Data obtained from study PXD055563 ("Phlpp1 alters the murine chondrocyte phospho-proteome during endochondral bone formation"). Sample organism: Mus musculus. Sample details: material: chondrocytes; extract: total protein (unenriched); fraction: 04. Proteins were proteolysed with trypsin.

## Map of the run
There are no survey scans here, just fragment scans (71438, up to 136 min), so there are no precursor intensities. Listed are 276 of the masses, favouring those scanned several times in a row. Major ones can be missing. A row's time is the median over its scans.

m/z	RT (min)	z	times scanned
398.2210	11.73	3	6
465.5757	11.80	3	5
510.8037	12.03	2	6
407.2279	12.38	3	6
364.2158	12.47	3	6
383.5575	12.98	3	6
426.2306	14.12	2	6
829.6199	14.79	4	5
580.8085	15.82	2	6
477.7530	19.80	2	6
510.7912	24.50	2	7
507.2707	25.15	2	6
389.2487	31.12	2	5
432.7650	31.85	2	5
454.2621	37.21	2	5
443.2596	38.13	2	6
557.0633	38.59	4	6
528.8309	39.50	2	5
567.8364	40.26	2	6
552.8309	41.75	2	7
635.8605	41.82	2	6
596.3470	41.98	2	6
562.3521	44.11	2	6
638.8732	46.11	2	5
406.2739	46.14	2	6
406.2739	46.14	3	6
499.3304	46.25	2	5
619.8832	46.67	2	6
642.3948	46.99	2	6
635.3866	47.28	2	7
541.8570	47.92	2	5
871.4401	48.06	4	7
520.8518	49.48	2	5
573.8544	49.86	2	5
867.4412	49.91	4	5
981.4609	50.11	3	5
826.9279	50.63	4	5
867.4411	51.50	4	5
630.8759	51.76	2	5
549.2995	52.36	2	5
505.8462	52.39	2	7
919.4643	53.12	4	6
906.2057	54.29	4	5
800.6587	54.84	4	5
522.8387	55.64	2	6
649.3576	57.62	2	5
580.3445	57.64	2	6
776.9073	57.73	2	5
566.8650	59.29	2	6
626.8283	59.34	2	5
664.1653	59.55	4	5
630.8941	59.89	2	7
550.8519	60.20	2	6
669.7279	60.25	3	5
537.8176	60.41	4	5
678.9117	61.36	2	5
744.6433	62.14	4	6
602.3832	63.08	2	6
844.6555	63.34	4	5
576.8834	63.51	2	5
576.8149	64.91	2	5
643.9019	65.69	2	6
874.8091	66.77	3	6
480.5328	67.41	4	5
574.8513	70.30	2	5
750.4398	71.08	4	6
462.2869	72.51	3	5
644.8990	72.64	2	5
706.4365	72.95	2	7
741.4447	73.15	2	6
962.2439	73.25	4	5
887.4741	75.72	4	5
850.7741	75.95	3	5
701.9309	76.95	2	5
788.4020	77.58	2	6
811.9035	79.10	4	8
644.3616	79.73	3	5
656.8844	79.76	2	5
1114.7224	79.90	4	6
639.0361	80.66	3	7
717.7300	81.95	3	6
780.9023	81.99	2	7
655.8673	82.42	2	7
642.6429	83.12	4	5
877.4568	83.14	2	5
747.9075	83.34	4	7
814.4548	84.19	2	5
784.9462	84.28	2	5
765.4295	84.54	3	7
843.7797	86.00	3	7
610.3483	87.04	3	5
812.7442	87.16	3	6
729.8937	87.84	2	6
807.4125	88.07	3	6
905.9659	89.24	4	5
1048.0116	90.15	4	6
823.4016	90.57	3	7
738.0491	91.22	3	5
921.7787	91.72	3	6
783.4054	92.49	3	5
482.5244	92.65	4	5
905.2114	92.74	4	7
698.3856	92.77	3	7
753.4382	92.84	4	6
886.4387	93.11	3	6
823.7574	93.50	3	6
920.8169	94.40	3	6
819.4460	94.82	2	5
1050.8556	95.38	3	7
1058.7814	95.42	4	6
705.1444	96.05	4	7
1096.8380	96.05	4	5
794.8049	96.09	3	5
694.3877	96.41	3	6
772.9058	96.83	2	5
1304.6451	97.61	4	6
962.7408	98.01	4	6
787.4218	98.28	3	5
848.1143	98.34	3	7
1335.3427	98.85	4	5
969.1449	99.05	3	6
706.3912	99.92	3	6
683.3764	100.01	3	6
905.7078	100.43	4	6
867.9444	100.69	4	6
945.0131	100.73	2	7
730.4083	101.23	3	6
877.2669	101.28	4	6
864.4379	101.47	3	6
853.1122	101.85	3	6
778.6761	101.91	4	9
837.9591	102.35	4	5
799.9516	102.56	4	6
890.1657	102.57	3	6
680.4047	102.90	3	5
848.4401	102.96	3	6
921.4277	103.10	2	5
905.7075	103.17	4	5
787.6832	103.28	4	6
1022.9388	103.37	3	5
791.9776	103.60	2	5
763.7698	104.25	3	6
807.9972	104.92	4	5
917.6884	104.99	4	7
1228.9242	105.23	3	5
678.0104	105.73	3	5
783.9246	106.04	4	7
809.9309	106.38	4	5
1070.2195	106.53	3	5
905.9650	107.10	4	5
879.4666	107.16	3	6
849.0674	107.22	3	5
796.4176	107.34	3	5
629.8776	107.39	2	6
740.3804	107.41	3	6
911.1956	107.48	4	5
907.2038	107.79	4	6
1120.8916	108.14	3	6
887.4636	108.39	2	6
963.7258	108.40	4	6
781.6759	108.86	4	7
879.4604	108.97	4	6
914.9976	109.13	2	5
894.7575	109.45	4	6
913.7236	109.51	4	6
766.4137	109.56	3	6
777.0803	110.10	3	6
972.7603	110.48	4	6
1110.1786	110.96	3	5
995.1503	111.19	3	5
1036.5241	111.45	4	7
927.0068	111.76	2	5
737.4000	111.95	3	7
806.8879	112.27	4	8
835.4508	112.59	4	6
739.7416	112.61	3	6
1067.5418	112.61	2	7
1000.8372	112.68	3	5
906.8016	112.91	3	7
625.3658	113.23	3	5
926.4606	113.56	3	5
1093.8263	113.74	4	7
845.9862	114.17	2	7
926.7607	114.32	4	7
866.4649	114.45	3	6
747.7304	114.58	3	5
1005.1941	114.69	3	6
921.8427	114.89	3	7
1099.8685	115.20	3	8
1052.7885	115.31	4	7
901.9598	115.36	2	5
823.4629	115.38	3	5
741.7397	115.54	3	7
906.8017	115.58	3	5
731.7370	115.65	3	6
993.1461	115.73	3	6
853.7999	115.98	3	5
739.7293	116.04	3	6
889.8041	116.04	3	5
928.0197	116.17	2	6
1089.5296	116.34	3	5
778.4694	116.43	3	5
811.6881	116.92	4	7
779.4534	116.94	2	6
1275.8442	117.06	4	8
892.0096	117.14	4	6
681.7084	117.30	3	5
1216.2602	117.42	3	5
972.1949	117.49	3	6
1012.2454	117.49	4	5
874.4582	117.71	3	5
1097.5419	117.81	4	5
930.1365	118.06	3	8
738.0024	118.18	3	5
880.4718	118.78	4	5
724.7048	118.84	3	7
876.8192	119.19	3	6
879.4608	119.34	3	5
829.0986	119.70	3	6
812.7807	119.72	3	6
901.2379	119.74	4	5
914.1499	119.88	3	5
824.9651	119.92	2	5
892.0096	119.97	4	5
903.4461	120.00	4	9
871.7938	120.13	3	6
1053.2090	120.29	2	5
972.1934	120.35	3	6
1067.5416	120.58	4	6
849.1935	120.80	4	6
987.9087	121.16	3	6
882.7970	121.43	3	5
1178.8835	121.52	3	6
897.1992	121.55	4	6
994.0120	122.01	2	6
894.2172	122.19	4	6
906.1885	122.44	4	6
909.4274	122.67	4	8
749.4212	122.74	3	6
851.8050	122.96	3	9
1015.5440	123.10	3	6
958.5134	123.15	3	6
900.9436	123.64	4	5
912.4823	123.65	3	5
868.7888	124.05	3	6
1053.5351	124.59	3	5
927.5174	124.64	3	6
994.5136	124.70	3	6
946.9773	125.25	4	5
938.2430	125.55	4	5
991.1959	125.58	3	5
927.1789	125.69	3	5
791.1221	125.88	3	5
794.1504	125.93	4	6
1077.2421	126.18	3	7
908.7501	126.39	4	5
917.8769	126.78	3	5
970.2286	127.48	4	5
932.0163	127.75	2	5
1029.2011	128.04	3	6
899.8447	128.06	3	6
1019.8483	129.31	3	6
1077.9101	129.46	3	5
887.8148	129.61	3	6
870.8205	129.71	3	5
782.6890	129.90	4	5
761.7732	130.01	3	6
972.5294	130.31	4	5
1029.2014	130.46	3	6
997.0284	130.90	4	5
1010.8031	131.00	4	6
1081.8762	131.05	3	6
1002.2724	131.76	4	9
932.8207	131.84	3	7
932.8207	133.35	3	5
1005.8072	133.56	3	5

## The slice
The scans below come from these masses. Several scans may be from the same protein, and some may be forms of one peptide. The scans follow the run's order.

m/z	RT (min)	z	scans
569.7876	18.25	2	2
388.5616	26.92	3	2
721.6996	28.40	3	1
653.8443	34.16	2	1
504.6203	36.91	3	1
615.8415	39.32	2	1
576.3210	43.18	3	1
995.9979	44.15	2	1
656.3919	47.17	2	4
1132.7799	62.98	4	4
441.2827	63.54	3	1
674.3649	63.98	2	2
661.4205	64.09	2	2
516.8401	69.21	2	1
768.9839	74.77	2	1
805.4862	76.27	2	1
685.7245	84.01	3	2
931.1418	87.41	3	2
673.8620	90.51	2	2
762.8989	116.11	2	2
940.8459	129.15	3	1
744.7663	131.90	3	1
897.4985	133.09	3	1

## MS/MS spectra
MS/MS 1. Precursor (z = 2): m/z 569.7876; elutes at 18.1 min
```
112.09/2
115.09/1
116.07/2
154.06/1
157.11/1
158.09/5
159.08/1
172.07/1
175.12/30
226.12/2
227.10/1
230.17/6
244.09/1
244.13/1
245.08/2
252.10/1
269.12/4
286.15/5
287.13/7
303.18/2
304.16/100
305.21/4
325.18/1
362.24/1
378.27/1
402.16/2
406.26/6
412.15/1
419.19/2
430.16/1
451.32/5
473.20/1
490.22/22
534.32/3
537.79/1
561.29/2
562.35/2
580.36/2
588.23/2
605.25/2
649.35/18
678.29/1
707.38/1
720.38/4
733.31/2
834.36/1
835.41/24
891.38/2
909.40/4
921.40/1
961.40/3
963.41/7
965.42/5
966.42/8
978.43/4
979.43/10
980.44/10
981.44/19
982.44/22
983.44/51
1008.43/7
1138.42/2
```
Peaks accounted for: y2 304.16, y1 175.12, b5 835.41, y4 490.22, b3 649.35, y2-NH3 287.13, b1 406.26, y2-H2O 286.15, y1-NH3 158.09, b4 720.38, cleaved tag 305.21, b2 534.32, y3 419.19, int(DE) 245.08, imm(R-NH3) 112.09, y5 605.25, y6 733.31, y5-NH3 588.23, y3-NH3 402.16, int(QDAD) 430.16, a1 378.27, y4-NH3 473.20, int(QD) 244.09, y1-H2O 157.11
Proposed sequence: [TMTpro]-TQDADER (99%)
From: Ubiquitin carboxyl-terminal hydrolase 8 (Usp8, Q80U87)

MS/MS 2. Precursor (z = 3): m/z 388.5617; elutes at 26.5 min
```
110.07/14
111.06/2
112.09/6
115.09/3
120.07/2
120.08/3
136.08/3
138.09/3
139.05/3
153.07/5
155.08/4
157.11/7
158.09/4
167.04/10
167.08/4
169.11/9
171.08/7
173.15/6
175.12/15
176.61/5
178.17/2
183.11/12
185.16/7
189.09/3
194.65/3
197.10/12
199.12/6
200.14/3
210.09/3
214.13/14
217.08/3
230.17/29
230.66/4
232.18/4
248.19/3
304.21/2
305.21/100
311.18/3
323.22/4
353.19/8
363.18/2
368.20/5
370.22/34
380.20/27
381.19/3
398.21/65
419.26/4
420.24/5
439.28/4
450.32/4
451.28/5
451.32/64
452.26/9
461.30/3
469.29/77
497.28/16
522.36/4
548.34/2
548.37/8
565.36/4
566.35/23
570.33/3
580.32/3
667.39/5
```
Peaks accounted for: cleaved tag 305.21, a5 469.29, b4 398.21, y1 451.32, a4 370.22, b4-H2O 380.20, y2 566.35, b5 497.28, b2 214.13, b2-NH3 197.10, imm(R-NH3) 112.09, y3 667.39, b4-NH3 381.19, b6-H2O 580.32, b3 311.18, y2-H2O 548.34
Proposed sequence: RGPSVTDK[TMTpro] (99%)
From: Peptidyl-prolyl cis-trans isomerase C (Ppic, P30412)

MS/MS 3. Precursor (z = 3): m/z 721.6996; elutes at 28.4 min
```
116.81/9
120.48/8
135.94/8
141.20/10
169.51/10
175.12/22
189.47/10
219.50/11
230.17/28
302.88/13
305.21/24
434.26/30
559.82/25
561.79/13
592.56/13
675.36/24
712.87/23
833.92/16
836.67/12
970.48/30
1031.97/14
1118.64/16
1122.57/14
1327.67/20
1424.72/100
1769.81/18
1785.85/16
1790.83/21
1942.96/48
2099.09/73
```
Peaks accounted for: y10 1424.72, b1 434.26, cleaved tag 305.21, b4-CH4SO 675.36, y10++ 712.87, y1 175.12, y9 1327.67
Proposed sequence: [TMTpro]-EM[Oxidation]ASPSSESNESK[TMTpro]R (90%)
From: SEC23-interacting protein (Sec23ip, Q6NZC7)

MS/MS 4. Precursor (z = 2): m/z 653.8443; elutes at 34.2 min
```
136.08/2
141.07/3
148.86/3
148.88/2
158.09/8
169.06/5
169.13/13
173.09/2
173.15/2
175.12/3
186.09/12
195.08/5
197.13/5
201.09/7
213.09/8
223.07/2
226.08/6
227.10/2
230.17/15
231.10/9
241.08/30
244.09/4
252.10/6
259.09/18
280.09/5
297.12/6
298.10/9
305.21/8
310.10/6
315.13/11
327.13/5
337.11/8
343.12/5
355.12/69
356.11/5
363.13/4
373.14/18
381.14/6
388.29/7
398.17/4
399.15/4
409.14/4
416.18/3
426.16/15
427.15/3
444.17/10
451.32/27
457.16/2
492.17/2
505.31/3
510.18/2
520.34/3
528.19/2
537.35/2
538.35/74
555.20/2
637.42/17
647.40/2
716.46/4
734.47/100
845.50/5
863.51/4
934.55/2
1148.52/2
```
Peaks accounted for: y4 734.47, y2 538.35, b3-H2O 355.12, b2-H2O 241.08, y1 451.32, b2 259.09, b3 373.14, y3 637.42, b4-H2O 426.16, int(PV-CO) 169.13, int(NA) 186.09, int(ENA) 315.13, b4 444.17, a2 231.10, cleaved tag 305.21, int(NA-CO) 158.09, int(AE) 201.09, int(EN-H2O) 226.08, int(ENA-H2O) 297.12, y5-H2O 845.50, int(PV) 197.13, b3-NH3 356.11, int(EN) 244.09, y5 863.51, y4-H2O 716.46, a4 416.18, b4-NH3 427.15, y2-H2O 520.34, int(EP) 227.10, int(AE-CO) 173.09, b5-H2O 555.20, y6 934.55
Proposed sequence: EENAEPVSK[TMTpro] (99%)
From: FAS-associated factor 1 (Faf1, P54731)

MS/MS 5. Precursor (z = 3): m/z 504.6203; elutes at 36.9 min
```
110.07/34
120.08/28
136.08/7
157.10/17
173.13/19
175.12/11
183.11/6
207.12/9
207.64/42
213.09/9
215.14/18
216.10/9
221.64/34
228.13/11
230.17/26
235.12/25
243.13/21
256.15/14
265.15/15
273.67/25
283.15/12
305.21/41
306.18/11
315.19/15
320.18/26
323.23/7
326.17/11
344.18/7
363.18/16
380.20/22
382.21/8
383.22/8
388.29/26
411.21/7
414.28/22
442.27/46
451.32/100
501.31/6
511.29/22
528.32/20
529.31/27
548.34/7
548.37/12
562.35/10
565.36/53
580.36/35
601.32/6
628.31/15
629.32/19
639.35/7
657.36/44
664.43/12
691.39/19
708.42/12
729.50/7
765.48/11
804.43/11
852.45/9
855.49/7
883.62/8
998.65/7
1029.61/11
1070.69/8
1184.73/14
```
Peaks accounted for: y1 451.32, b1 442.27, b3 657.36, cleaved tag 305.21, y2 580.36, b1++ 221.64, imm(H) 110.07, imm(F) 120.08, b2 529.31, b3-H2O++ 320.18, a1 414.28, b2-H2O 511.29, y3-NH3 691.39, b2++ 265.15, b2-H2O++ 256.15, y3 708.42, b4 804.43, y2-H2O 562.35, int(SQ) 216.10, y4 855.49, b3-H2O 639.35, a2 501.31
Proposed sequence: [TMTpro]-HSQFQEK[TMTpro] (99%)
From: SEC23-interacting protein (Sec23ip, Q6NZC7)

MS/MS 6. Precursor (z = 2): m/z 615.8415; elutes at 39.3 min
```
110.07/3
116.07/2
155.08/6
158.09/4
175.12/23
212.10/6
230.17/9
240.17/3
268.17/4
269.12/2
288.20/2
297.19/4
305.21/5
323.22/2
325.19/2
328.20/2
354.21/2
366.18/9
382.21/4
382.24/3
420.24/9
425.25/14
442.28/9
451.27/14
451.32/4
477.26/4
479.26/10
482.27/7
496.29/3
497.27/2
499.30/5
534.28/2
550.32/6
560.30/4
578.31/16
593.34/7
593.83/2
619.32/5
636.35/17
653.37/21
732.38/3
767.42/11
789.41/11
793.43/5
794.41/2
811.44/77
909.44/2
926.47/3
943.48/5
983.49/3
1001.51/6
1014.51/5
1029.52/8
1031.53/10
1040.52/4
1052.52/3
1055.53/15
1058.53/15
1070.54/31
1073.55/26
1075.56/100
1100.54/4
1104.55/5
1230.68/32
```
Peaks accounted for: y9 811.44, precursor 1230.68, y1 175.12, y7 653.37, y7-NH3 636.35, b3 578.31, y4-NH3 425.25, b6 789.41, int(PGGPGI) 479.26, int(PGGPG) 366.18, b1 420.24, y4 442.28, y5-NH3 482.27, a3 550.32, int(PGG) 212.10, y5 499.30, y9-H2O 793.43, cleaved tag 305.21, b8 943.48, y1-NH3 158.09, b2 477.26, b3-H2O 560.30, int(PGI) 268.17, b5 732.38, int(GPGI) 325.19, int(GGPG) 269.12, y3-NH3 328.20, y2 288.20, y9-NH3 794.41
Proposed sequence: [TMTpro]-DGTPGGPGIR (99%)
From: Collagen alpha-1(III) chain (Col3a1, P08121)

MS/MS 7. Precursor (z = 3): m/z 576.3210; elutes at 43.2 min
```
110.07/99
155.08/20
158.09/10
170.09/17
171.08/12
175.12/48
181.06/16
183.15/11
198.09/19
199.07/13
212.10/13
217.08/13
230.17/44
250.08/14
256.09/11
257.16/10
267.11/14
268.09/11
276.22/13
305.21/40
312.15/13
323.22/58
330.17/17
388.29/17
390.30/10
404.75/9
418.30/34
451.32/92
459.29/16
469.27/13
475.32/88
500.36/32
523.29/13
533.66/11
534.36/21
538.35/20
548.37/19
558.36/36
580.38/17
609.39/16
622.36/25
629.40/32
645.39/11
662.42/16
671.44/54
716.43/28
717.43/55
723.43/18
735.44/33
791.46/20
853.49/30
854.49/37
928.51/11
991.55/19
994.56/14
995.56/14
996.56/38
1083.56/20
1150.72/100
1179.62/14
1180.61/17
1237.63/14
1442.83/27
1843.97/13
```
Peaks accounted for: imm(H) 110.07, y1 451.32, b4-H2O 717.43, b4-CH4SO 671.44, cleaved tag 305.21, b5-H2O 854.49, b3-CH4SO 558.36, b4 735.44, b3 622.36, y2-CH4SO 534.36, y4-CH4SO 791.46, b2-CH4SO 459.29, y3-CH4SO 662.42, b2 523.29, y5-CH4SO 928.51
Proposed sequence: [TMTpro]-M[Oxidation]AVLHEQM[Oxidation]K[TMTpro] (90%)
From: Nuclear autoantigenic sperm protein (Nasp, Q99MD9)
Probable second peptide in the scan: [TMTpro]-QSSGPGASSGPGGDHSELIVR, charge 4, m/z 575.55; its peaks: y1 175.12, y4 500.36, y5 629.40, y6 716.43, y7 853.49, y11 1179.62

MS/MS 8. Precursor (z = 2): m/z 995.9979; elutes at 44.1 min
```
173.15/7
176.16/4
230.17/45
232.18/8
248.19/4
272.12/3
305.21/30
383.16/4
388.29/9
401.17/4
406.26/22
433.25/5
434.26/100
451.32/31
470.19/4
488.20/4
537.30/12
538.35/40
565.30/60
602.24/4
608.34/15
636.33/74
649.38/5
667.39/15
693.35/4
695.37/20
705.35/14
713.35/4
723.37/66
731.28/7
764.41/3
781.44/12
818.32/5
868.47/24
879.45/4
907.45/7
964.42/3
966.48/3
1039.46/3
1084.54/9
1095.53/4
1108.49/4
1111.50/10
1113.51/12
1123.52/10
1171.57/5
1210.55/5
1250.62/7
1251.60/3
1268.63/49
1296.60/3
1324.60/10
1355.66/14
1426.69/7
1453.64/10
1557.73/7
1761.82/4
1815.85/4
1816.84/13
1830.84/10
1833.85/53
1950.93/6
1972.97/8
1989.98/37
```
Peaks accounted for: b1 434.26, b3 636.33, b4 723.37, b2 565.30, y9 1268.63, y2 538.35, y1 451.32, cleaved tag 305.21, y5 868.47, a1 406.26, a4 695.37, a3 608.34, y3 667.39, y10 1355.66, b4-H2O 705.35, y4 781.44, a2 537.30, b11 1453.64, b8 1123.52, b10 1324.60, y7 1084.54, b6 907.45, y9-H2O 1250.62, y11 1426.69, y12 1557.73, y3-H2O 649.38, y8 1171.57, b9 1210.55, a8 1095.53, a6 879.45, int(PSSES) 488.20, int(PSSE) 401.17, int(PSSESN) 602.24, y4-NH3 764.41, a10 1296.60, int(SPS) 272.12, y9-NH3 1251.60
Proposed sequence: [TMTpro]-EMASPSSESNESK[TMTpro] (99%)
From: SEC23-interacting protein (Sec23ip, Q6NZC7)

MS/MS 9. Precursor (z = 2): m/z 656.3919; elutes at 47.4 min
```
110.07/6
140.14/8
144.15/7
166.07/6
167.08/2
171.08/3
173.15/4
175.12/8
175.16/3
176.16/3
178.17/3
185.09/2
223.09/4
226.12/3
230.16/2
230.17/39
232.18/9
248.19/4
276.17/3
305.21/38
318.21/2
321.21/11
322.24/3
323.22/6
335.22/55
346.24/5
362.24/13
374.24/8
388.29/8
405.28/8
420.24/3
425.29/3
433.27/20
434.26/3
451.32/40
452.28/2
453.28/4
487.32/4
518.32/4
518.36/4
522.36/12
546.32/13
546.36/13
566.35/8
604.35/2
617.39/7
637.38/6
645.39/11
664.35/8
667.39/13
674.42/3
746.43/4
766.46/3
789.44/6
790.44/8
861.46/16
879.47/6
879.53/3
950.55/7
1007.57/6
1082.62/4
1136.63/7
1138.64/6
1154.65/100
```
Against scan 2, this peptide measures about 148.11 Da heavier. Recurring here: scan 2's y1, y2 and y3. Moved by the same mass: scan 2's b2 to 362.24 (b1 here), b4 to 546.32 (b3 here), b5 to 645.39 (b4 here).
Peaks accounted for: y1 451.32, cleaved tag 305.21, b6 861.46, y3 667.39, b1 362.24, b3 546.32, b4 645.39, y2 566.35, a4 617.39, y6 950.55, a3 518.32, b5 746.43, y4 766.46
Proposed sequence: [TMTpro]-GPSVTDK[TMTpro] (98%)
From: Peptidyl-prolyl cis-trans isomerase C (Ppic, P30412)

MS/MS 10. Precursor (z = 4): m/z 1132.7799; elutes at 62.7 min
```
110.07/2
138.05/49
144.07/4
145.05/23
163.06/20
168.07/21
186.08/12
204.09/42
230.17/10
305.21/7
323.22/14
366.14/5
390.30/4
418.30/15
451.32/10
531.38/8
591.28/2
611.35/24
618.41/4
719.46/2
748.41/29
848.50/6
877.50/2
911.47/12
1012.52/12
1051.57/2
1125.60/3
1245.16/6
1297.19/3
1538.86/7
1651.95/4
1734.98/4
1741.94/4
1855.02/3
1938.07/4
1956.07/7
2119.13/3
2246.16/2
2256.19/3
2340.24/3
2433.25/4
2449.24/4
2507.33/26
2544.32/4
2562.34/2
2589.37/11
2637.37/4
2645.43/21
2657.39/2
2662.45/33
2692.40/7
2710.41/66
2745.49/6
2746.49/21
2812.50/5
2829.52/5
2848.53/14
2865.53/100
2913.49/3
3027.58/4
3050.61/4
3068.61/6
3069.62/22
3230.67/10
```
Peaks accounted for: none made
Proposed sequence: unknown

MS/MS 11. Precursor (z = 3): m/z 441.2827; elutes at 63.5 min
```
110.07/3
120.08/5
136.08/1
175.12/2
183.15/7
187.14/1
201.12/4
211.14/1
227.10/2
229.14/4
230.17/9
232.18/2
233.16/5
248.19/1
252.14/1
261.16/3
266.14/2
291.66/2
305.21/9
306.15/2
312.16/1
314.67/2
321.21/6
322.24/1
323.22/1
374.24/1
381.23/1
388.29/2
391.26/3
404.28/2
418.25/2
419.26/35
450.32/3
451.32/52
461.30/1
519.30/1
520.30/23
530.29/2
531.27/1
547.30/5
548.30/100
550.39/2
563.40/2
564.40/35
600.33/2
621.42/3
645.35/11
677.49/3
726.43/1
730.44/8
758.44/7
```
Peaks accounted for: b3 548.30, y1 451.32, y2 564.40, b2 419.26, a3 520.30, b4 645.35, cleaved tag 305.21, a5 730.44, b5 758.44, int(PL-CO) 183.15, a2 391.26, y3 677.49, int(Q[Deamidated]P) 227.10, b3-H2O 530.29, b3-NH3 531.27, int(PL) 211.14
Proposed sequence: [TMTpro]-GGQ[Deamidated]PLLK[TMTpro] (98%)
From: Neprilysin (Mme, Q61391)

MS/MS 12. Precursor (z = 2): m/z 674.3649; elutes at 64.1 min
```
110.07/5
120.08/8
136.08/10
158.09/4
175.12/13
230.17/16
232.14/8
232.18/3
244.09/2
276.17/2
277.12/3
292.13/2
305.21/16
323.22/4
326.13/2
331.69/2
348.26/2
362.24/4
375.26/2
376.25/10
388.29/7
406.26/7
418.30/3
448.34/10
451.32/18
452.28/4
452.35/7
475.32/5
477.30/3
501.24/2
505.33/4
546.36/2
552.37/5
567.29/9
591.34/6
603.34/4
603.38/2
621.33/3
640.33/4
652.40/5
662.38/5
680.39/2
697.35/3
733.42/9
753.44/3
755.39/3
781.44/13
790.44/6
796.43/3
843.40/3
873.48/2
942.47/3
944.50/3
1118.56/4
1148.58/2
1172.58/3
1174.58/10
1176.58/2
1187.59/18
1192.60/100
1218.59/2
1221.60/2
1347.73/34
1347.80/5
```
Peaks accounted for: precursor 1347.73, cleaved tag 305.21, y1 175.12, b4 781.44, imm(Y) 136.08, y4 567.29, imm(F) 120.08, b1 406.26, b3 652.40, b2 505.33, y1-NH3 158.09, y7 942.47, b5 944.50, y6 843.40, a4 753.44, y2 276.17
Proposed sequence: [TMTpro]-TVFEYQTR (99%)
From: Collagen alpha-1(III) chain (Col3a1, P08121)

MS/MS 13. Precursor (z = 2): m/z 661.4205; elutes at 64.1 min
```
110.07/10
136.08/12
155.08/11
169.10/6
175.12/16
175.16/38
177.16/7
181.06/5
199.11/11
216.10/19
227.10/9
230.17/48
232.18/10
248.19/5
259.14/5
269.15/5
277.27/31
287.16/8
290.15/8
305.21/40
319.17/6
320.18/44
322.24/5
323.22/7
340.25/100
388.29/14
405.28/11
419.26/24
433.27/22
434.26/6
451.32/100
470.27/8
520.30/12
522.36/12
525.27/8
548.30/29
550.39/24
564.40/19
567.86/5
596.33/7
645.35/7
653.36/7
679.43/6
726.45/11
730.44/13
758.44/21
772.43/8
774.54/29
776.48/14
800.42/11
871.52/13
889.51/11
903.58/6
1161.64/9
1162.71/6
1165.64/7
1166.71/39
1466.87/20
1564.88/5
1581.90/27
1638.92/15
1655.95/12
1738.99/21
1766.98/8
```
The same neutral mass as scan 11, at another charge. The peaks in common include scan 11's b2, b3, b4, b5, y1 and y2.
Peaks accounted for: y1 451.32, cleaved tag 305.21, y4 774.54, b3 548.30, b2 419.26, b5 758.44, y2 564.40, a5 730.44, b6 871.52, a3 520.30, b4 645.35, y5 903.58
Proposed sequence: [TMTpro]-GGQ[Deamidated]PLLK[TMTpro] (98%)
From: Neprilysin (Mme, Q61391)

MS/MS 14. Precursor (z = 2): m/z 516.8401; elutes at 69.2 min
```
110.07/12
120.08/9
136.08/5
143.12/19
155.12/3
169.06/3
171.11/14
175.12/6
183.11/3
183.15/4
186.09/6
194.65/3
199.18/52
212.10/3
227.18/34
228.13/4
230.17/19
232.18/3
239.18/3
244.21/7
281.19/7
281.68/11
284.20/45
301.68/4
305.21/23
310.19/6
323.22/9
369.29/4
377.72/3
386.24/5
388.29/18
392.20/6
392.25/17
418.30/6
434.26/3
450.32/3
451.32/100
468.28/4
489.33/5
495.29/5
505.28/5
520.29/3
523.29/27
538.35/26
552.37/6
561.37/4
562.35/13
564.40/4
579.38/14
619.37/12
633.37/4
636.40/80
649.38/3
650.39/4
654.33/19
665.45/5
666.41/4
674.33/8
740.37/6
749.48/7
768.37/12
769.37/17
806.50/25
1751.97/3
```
Peaks accounted for: y1 451.32, y3 636.40, a2 199.18, b3 284.20, b2 227.18, y5 806.50, cleaved tag 305.21, int(LG-CO) 143.12, y2 579.38, int(LG) 171.11, y2-NH3 562.35, y3-NH3 619.37, y4 749.48, int(GQ) 186.09, int(GLG) 228.13, y2-H2O 561.37
Proposed sequence: LLGLGQK[TMTpro] (98%)
From: Nuclear autoantigenic sperm protein (Nasp, Q99MD9)

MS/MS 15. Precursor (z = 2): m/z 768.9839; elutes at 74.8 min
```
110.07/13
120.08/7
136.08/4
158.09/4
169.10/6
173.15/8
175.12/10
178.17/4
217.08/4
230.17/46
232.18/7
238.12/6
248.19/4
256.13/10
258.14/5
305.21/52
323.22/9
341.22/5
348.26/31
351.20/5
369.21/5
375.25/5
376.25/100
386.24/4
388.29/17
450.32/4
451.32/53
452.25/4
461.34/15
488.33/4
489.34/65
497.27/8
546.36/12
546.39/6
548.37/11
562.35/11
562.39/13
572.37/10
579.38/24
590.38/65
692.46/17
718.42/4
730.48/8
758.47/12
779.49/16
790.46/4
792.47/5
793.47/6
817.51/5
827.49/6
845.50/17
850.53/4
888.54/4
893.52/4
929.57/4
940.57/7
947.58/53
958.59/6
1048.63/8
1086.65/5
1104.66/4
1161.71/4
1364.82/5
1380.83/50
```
Peaks accounted for: b1 376.25, b3 590.38, b2 489.34, y6 947.58, y1 451.32, cleaved tag 305.21, a1 348.26, y2 579.38, b6 845.50, y3 692.46, y4 779.49, a2 461.34, a3 562.39, b5 758.47, y2-NH3 562.35, b3-H2O 572.37, int(PAS) 256.13, int(PASLQ) 497.27, y7 1048.63, a5 730.48, b7-H2O 940.57, int(PA) 169.10, int(PAS-H2O) 238.12, b7 958.59, b6-H2O 827.49, b8 1086.65, int(PASL) 369.21, a6 817.51, y5 850.53, y8 1161.71, y6-H2O 929.57
Proposed sequence: [TMTpro]-ALTPASLQK[TMTpro] (99%)
From: Anaphase-promoting complex subunit 5 (Anapc5, Q8BTZ4)

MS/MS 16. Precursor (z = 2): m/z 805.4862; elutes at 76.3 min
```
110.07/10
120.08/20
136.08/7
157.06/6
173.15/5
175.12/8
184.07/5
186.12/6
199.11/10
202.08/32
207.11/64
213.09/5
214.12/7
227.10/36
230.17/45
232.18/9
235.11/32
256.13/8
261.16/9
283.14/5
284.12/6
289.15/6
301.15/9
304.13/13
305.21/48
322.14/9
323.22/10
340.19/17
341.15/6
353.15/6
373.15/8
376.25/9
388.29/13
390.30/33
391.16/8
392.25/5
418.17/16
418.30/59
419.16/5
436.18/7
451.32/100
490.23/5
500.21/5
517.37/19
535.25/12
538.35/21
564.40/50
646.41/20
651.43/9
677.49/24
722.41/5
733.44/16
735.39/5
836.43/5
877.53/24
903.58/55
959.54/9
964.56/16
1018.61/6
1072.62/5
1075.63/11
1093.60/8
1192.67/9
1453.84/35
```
Peaks accounted for: y1 451.32, b1 418.30, cleaved tag 305.21, a1 390.30, y5 877.53, y2 538.35, b3 646.41, b2 517.37, int(PEL) 340.19, b4 733.44, y6 964.56, y3 651.43, y8 1192.67, b6 959.54, y7 1093.60, b7 1072.62
Proposed sequence: [TMTpro]-IVESPELSK[TMTpro] (99%)
From: a variant or close relative of SEC23-interacting protein (Sec23ip, Q6NZC7)

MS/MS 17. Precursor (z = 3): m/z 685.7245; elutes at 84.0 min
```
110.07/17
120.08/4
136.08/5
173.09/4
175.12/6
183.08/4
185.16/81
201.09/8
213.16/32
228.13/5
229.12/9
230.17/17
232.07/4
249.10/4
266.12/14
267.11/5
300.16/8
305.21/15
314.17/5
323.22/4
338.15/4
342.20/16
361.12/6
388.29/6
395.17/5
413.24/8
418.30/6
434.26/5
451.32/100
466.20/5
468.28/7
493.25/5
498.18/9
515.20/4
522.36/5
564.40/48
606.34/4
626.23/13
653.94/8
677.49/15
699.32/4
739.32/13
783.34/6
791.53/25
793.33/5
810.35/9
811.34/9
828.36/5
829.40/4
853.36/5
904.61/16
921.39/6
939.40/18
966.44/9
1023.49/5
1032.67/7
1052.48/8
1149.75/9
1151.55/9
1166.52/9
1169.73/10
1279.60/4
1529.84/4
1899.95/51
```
Peaks accounted for: y1 451.32, a2 185.16, y2 564.40, b2 213.16, y4 791.53, imm(H) 110.07, y5 904.61, b3 342.20, y3 677.49, cleaved tag 305.21, int(HQ) 266.12, y7 1169.73, int(VE) 229.12, int(C[Carbamidomethyl]AEH) 498.18, b10 1151.55, int(VEA) 300.16, b4 413.24, int(EA) 201.09, y6 1032.67, int(C[Carbamidomethyl]AE) 361.12, int(EAL) 314.17, int(EHQ) 395.17, int(HQIN) 493.25, int(AEHQ) 466.20, b9 1023.49, int(EH) 267.11, int(IN) 228.13, int(EH-H2O) 249.10, int(EA-H2O) 183.08, y10 1529.84, int(EA-CO) 173.09, int(AEH) 338.15, int(C[Carbamidomethyl]A) 232.07
Proposed sequence: LVEALC[Carbamidomethyl]AEHQINLIK[TMTpro] (99%)
From: Small ribosomal subunit protein eS12 (Rps12, P63323)

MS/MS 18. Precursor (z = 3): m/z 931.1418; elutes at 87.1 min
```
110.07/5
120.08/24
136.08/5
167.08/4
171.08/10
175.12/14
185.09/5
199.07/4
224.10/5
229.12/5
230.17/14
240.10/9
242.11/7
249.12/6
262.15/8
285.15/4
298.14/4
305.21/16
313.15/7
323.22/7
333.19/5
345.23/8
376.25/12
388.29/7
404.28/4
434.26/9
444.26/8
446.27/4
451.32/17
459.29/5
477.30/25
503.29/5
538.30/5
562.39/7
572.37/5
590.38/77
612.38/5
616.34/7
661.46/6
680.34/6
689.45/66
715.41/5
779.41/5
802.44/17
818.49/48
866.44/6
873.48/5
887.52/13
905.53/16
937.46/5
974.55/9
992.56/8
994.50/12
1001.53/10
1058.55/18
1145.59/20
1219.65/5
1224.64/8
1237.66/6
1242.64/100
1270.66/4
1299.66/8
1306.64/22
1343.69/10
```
Peaks accounted for: y14-CH4SO 1242.64, b3 590.38, b4 689.45, b5 818.49, b2 477.30, imm(F) 120.08, y14 1306.64, y13-CH4SO 1145.59, y12-CH4SO 1058.55, y8-CH4SO 802.44, b6 905.53, cleaved tag 305.21, y1 175.12, b6-H2O 887.52, b1 376.25, y10 994.50, y15-CH4SO 1343.69, y11-CH4SO 1001.53, b7-H2O 974.55, y2 262.15, b7 992.56, int(PSG) 242.11, a3 562.39, y6-CH4SO 616.34, int(PSGA) 313.15, y8 866.44, int(FT) 249.12, a4 661.46, b10 1237.66, y6 680.34, y7-CH4SO 715.41, b10-H2O 1219.65, int(PSG-H2O) 224.10, int(PS) 185.09, y7 779.41, b2-H2O 459.29, int(VE) 229.12, b3-H2O 572.37, y3 333.19, y9-CH4SO 873.48, int(PS-H2O) 167.08, y4 446.27
Proposed sequence: [TMTpro]-ATLVESSTSGFTPSGAGASVSM[Oxidation]IASR (99%)
From: Nuclear autoantigenic sperm protein (Nasp, Q99MD9)

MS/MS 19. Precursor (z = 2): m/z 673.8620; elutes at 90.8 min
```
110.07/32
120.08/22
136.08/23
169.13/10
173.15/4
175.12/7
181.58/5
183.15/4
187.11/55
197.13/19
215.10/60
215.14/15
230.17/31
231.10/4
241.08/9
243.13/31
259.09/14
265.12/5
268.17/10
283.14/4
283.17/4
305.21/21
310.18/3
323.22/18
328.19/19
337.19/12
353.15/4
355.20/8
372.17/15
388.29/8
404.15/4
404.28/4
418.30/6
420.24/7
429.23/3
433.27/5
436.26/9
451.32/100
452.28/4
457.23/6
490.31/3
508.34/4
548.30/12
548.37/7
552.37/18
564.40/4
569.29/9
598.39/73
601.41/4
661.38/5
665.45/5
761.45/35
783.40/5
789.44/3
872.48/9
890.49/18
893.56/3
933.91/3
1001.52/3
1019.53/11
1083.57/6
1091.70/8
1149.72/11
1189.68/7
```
Peaks accounted for: y1 451.32, y2 598.39, b2 215.10, a2 187.11, y3 761.45, int(IE) 243.13, imm(Y) 136.08, imm(F) 120.08, cleaved tag 305.21, b3 328.19, y4 890.49, int(IEE) 372.17, int(IE-CO) 215.14, int(EE) 259.09, y5 1019.53, y4-H2O 872.48, int(EE-H2O) 241.08, b4 457.23, int(EE-CO) 231.10, y5-H2O 1001.52, a4 429.23, b3-H2O 310.18
Proposed sequence: DVIEEYFK[TMTpro] (99%)
From: Small ribosomal subunit protein eS12 (Rps12, P63323)

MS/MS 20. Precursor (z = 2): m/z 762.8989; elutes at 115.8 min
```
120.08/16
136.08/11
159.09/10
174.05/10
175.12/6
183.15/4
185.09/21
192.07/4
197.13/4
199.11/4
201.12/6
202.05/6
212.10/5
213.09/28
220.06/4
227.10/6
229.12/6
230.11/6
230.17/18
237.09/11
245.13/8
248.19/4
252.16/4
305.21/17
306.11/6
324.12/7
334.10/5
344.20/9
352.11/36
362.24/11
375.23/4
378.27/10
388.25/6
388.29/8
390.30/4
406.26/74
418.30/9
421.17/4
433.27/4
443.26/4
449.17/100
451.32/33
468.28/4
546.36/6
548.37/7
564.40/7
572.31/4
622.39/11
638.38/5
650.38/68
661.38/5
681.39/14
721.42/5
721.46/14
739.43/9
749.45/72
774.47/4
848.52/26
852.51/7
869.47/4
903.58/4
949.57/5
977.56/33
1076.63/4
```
Peaks accounted for: y3 449.17, b1 406.26, b4 749.45, b3 650.38, y2 352.11, b6 977.56, int(PD) 213.09, b5 848.52, int(PD-CO) 185.09, cleaved tag 305.21, imm(F) 120.08, a4 721.46, a3 622.39, y1 237.09, a1 378.27, imm(W) 159.09, int(PFV) 344.20, int(PF) 245.13, int(VE) 229.12, int(VE-CO) 201.12, a6 949.57, y2-H2O 334.10, int(PFVVE) 572.31, int(VP) 197.13, b7 1076.63, int(PFVV) 443.26
Proposed sequence: [TMTpro]-TPFVVEVPDW[Dioxidation] (90%)
From: Peptidyl-prolyl cis-trans isomerase C (Ppic, P30412)

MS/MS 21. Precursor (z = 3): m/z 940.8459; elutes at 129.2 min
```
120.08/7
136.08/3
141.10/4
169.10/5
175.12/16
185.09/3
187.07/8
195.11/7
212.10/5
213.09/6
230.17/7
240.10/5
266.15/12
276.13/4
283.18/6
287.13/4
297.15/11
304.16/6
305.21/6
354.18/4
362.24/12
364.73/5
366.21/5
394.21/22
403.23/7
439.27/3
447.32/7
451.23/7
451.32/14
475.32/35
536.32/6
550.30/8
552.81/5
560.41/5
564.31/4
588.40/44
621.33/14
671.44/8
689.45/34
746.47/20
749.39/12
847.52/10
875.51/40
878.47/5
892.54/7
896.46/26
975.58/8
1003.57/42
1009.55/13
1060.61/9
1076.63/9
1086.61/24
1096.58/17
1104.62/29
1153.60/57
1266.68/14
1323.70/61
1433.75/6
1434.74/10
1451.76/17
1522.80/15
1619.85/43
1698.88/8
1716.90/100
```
Peaks accounted for: y16 1716.90, y12 1323.70, y10 1153.60, b3 588.40, y15 1619.85, b7 1003.57, b6 875.51, b2 475.32, b4 689.45, b8 1104.62, y7 896.46, b8-H2O 1086.61, int(PPAQ) 394.21, b5 746.47, y9 1096.58, y13 1451.76, y1 175.12, y14 1522.80, y11 1266.68, y5 621.33, y8 1009.55, b1 362.24, y6 749.39, int(PPA) 266.15, int(PAQ) 297.15, y13-NH3 1434.74, a6 847.52, a8 1076.63, y4 550.30, int(GE) 187.07, b4-H2O 671.44, a7 975.58, y16-H2O 1698.88, imm(F) 120.08, y3 403.23, a2 447.32, int(PP) 195.11, int(PPAQG) 451.23, cleaved tag 305.21, y13-H2O 1433.75, y2 304.16, int(PA) 169.10, a3 560.41, int(PPAQGL) 564.31, int(PAQG) 354.18, y2-NH3 287.13, int(PA-CO) 141.10, int(FQ) 276.13
Proposed sequence: [TMTpro]-GLLTGEQTPPAQGLGSLFQAFVER (99%)
From: Secernin-2 (Scrn2, Q8VCA8)

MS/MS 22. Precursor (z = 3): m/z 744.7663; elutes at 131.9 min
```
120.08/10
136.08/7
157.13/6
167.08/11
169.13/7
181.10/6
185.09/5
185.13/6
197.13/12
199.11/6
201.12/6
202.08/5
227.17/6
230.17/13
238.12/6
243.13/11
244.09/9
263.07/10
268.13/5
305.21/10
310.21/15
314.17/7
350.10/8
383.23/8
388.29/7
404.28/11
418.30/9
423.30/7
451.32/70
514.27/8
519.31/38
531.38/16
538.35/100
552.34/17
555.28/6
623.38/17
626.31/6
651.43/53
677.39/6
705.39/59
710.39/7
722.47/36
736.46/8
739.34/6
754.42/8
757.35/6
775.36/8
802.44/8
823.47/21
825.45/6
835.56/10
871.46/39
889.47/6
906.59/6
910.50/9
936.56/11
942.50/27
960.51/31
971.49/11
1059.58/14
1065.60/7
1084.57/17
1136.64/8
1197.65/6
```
Peaks accounted for: y2 538.35, y1 451.32, y3 651.43, y4 722.47, int(PVLLEA) 623.38, b11 1084.57, int(PVLLE) 552.34, int(PVL) 310.21, b10 971.49, y5 835.56, cleaved tag 305.21, b3-H2O 244.09, b8 775.36, int(PTIA) 383.23, int(PTIAM) 514.27, int(PVLL) 423.30, int(LEA) 314.17, b6-H2O 555.28, y6 906.59, b8-H2O 757.35, b7-H2O 626.31, b12 1197.65
Proposed sequence: SSSPTIAMPVLLEALALSK[TMTpro] (99%)
From: Anaphase-promoting complex subunit 5 (Anapc5, Q8BTZ4)

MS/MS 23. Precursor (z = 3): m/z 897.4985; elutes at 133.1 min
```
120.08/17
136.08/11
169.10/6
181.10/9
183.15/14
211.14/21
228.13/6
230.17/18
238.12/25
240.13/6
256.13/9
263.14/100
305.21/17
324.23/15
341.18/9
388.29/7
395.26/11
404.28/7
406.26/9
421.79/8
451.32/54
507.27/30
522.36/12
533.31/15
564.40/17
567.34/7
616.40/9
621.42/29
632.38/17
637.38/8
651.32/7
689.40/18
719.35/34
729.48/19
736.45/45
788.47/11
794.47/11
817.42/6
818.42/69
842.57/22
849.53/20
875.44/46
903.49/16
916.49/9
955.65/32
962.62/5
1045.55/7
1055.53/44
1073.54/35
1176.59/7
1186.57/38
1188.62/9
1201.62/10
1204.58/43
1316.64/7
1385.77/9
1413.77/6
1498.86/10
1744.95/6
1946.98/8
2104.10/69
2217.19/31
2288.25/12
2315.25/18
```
Peaks accounted for: b5 818.42, y1 451.32, b6 875.44, b8-H2O 1055.53, b9 1204.58, b9-H2O 1186.57, b8 1073.54, b4 719.35, b2 507.27, y3 621.42, int(GPT-H2O) 238.12, cleaved tag 305.21, y2 564.40, int(PLL) 324.23, int(PLLA) 395.26, int(GPT) 256.13, a8 1045.55, a9 1176.59
Proposed sequence: [TMTpro]-SDPDVGPTMPLLAMLLNGLK[TMTpro] (90%)
From: Gem (Nuclear organelle) associated protein 4 (Gemin4, Q6P6L6)

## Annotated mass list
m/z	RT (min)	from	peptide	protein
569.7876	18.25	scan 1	[TMTpro]-TQDADER	Usp8
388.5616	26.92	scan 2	RGPSVTDK[TMTpro]	Ppic
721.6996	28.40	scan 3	[TMTpro]-EM[Oxidation]ASPSSESNESK[TMTpro]R	Sec23ip
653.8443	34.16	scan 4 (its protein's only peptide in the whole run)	EENAEPVSK[TMTpro]	Faf1 (rests on one peptide)
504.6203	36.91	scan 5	[TMTpro]-HSQFQEK[TMTpro]	Sec23ip
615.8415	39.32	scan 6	[TMTpro]-DGTPGGPGIR	Col3a1
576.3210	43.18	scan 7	[TMTpro]-M[Oxidation]AVLHEQM[Oxidation]K[TMTpro]	Nasp
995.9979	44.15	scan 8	[TMTpro]-EMASPSSESNESK[TMTpro]	Sec23ip
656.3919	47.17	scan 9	[TMTpro]-GPSVTDK[TMTpro]	Ppic
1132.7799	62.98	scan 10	not assigned	-
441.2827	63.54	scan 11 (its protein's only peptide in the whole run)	[TMTpro]-GGQ[Deamidated]PLLK[TMTpro]	Mme (rests on one peptide)
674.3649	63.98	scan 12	[TMTpro]-TVFEYQTR	Col3a1
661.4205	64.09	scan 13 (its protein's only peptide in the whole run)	[TMTpro]-GGQ[Deamidated]PLLK[TMTpro]	Mme (rests on one peptide)
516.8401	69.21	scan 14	LLGLGQK[TMTpro]	Nasp
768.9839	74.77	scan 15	[TMTpro]-ALTPASLQK[TMTpro]	Anapc5
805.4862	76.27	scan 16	[TMTpro]-IVESPELSK[TMTpro]	a variant or close relative of Sec23ip
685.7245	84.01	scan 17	LVEALC[Carbamidomethyl]AEHQINLIK[TMTpro]	Rps12
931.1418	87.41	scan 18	[TMTpro]-ATLVESSTSGFTPSGAGASVSM[Oxidation]IASR	Nasp
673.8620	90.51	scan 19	DVIEEYFK[TMTpro]	Rps12
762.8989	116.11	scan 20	[TMTpro]-TPFVVEVPDW[Dioxidation]	Ppic
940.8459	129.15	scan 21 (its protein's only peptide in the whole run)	[TMTpro]-GLLTGEQTPPAQGLGSLFQAFVER	Scrn2 (rests on one peptide)
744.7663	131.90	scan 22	SSSPTIAMPVLLEALALSK[TMTpro]	Anapc5
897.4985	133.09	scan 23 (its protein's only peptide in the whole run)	[TMTpro]-SDPDVGPTMPLLAMLLNGLK[TMTpro]	Gemin4 (rests on one peptide)

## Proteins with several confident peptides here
- Scans 2, 9 and 20: 3 peptides of Peptidyl-prolyl cis-trans isomerase C (Ppic, P30412). These scans cover residues 32-39 and 203-212 of its 212 residues.
- Scans 3, 5, 8 and 16: 4 peptides of SEC23-interacting protein (Sec23ip, Q6NZC7) or of its close relatives.
- Scans 6 and 12: 2 peptides of Collagen alpha-1(III) chain (Col3a1, P08121). These scans cover residues 526-535 and 1425-1432 of its 1464 residues.
- Scans 7, 14 and 18: 3 peptides of Nuclear autoantigenic sperm protein (Nasp, Q99MD9). These scans cover residues 46-52, 604-612 and 658-683 of its 773 residues.
- Scans 15 and 22: 2 peptides of Anaphase-promoting complex subunit 5 (Anapc5, Q8BTZ4). These scans cover residues 215-223 and 579-597 of its 740 residues.
- Scans 17 and 19: 2 peptides of Small ribosomal subunit protein eS12 (Rps12, P63323). These scans cover residues 64-78 and 122-129 of its 132 residues.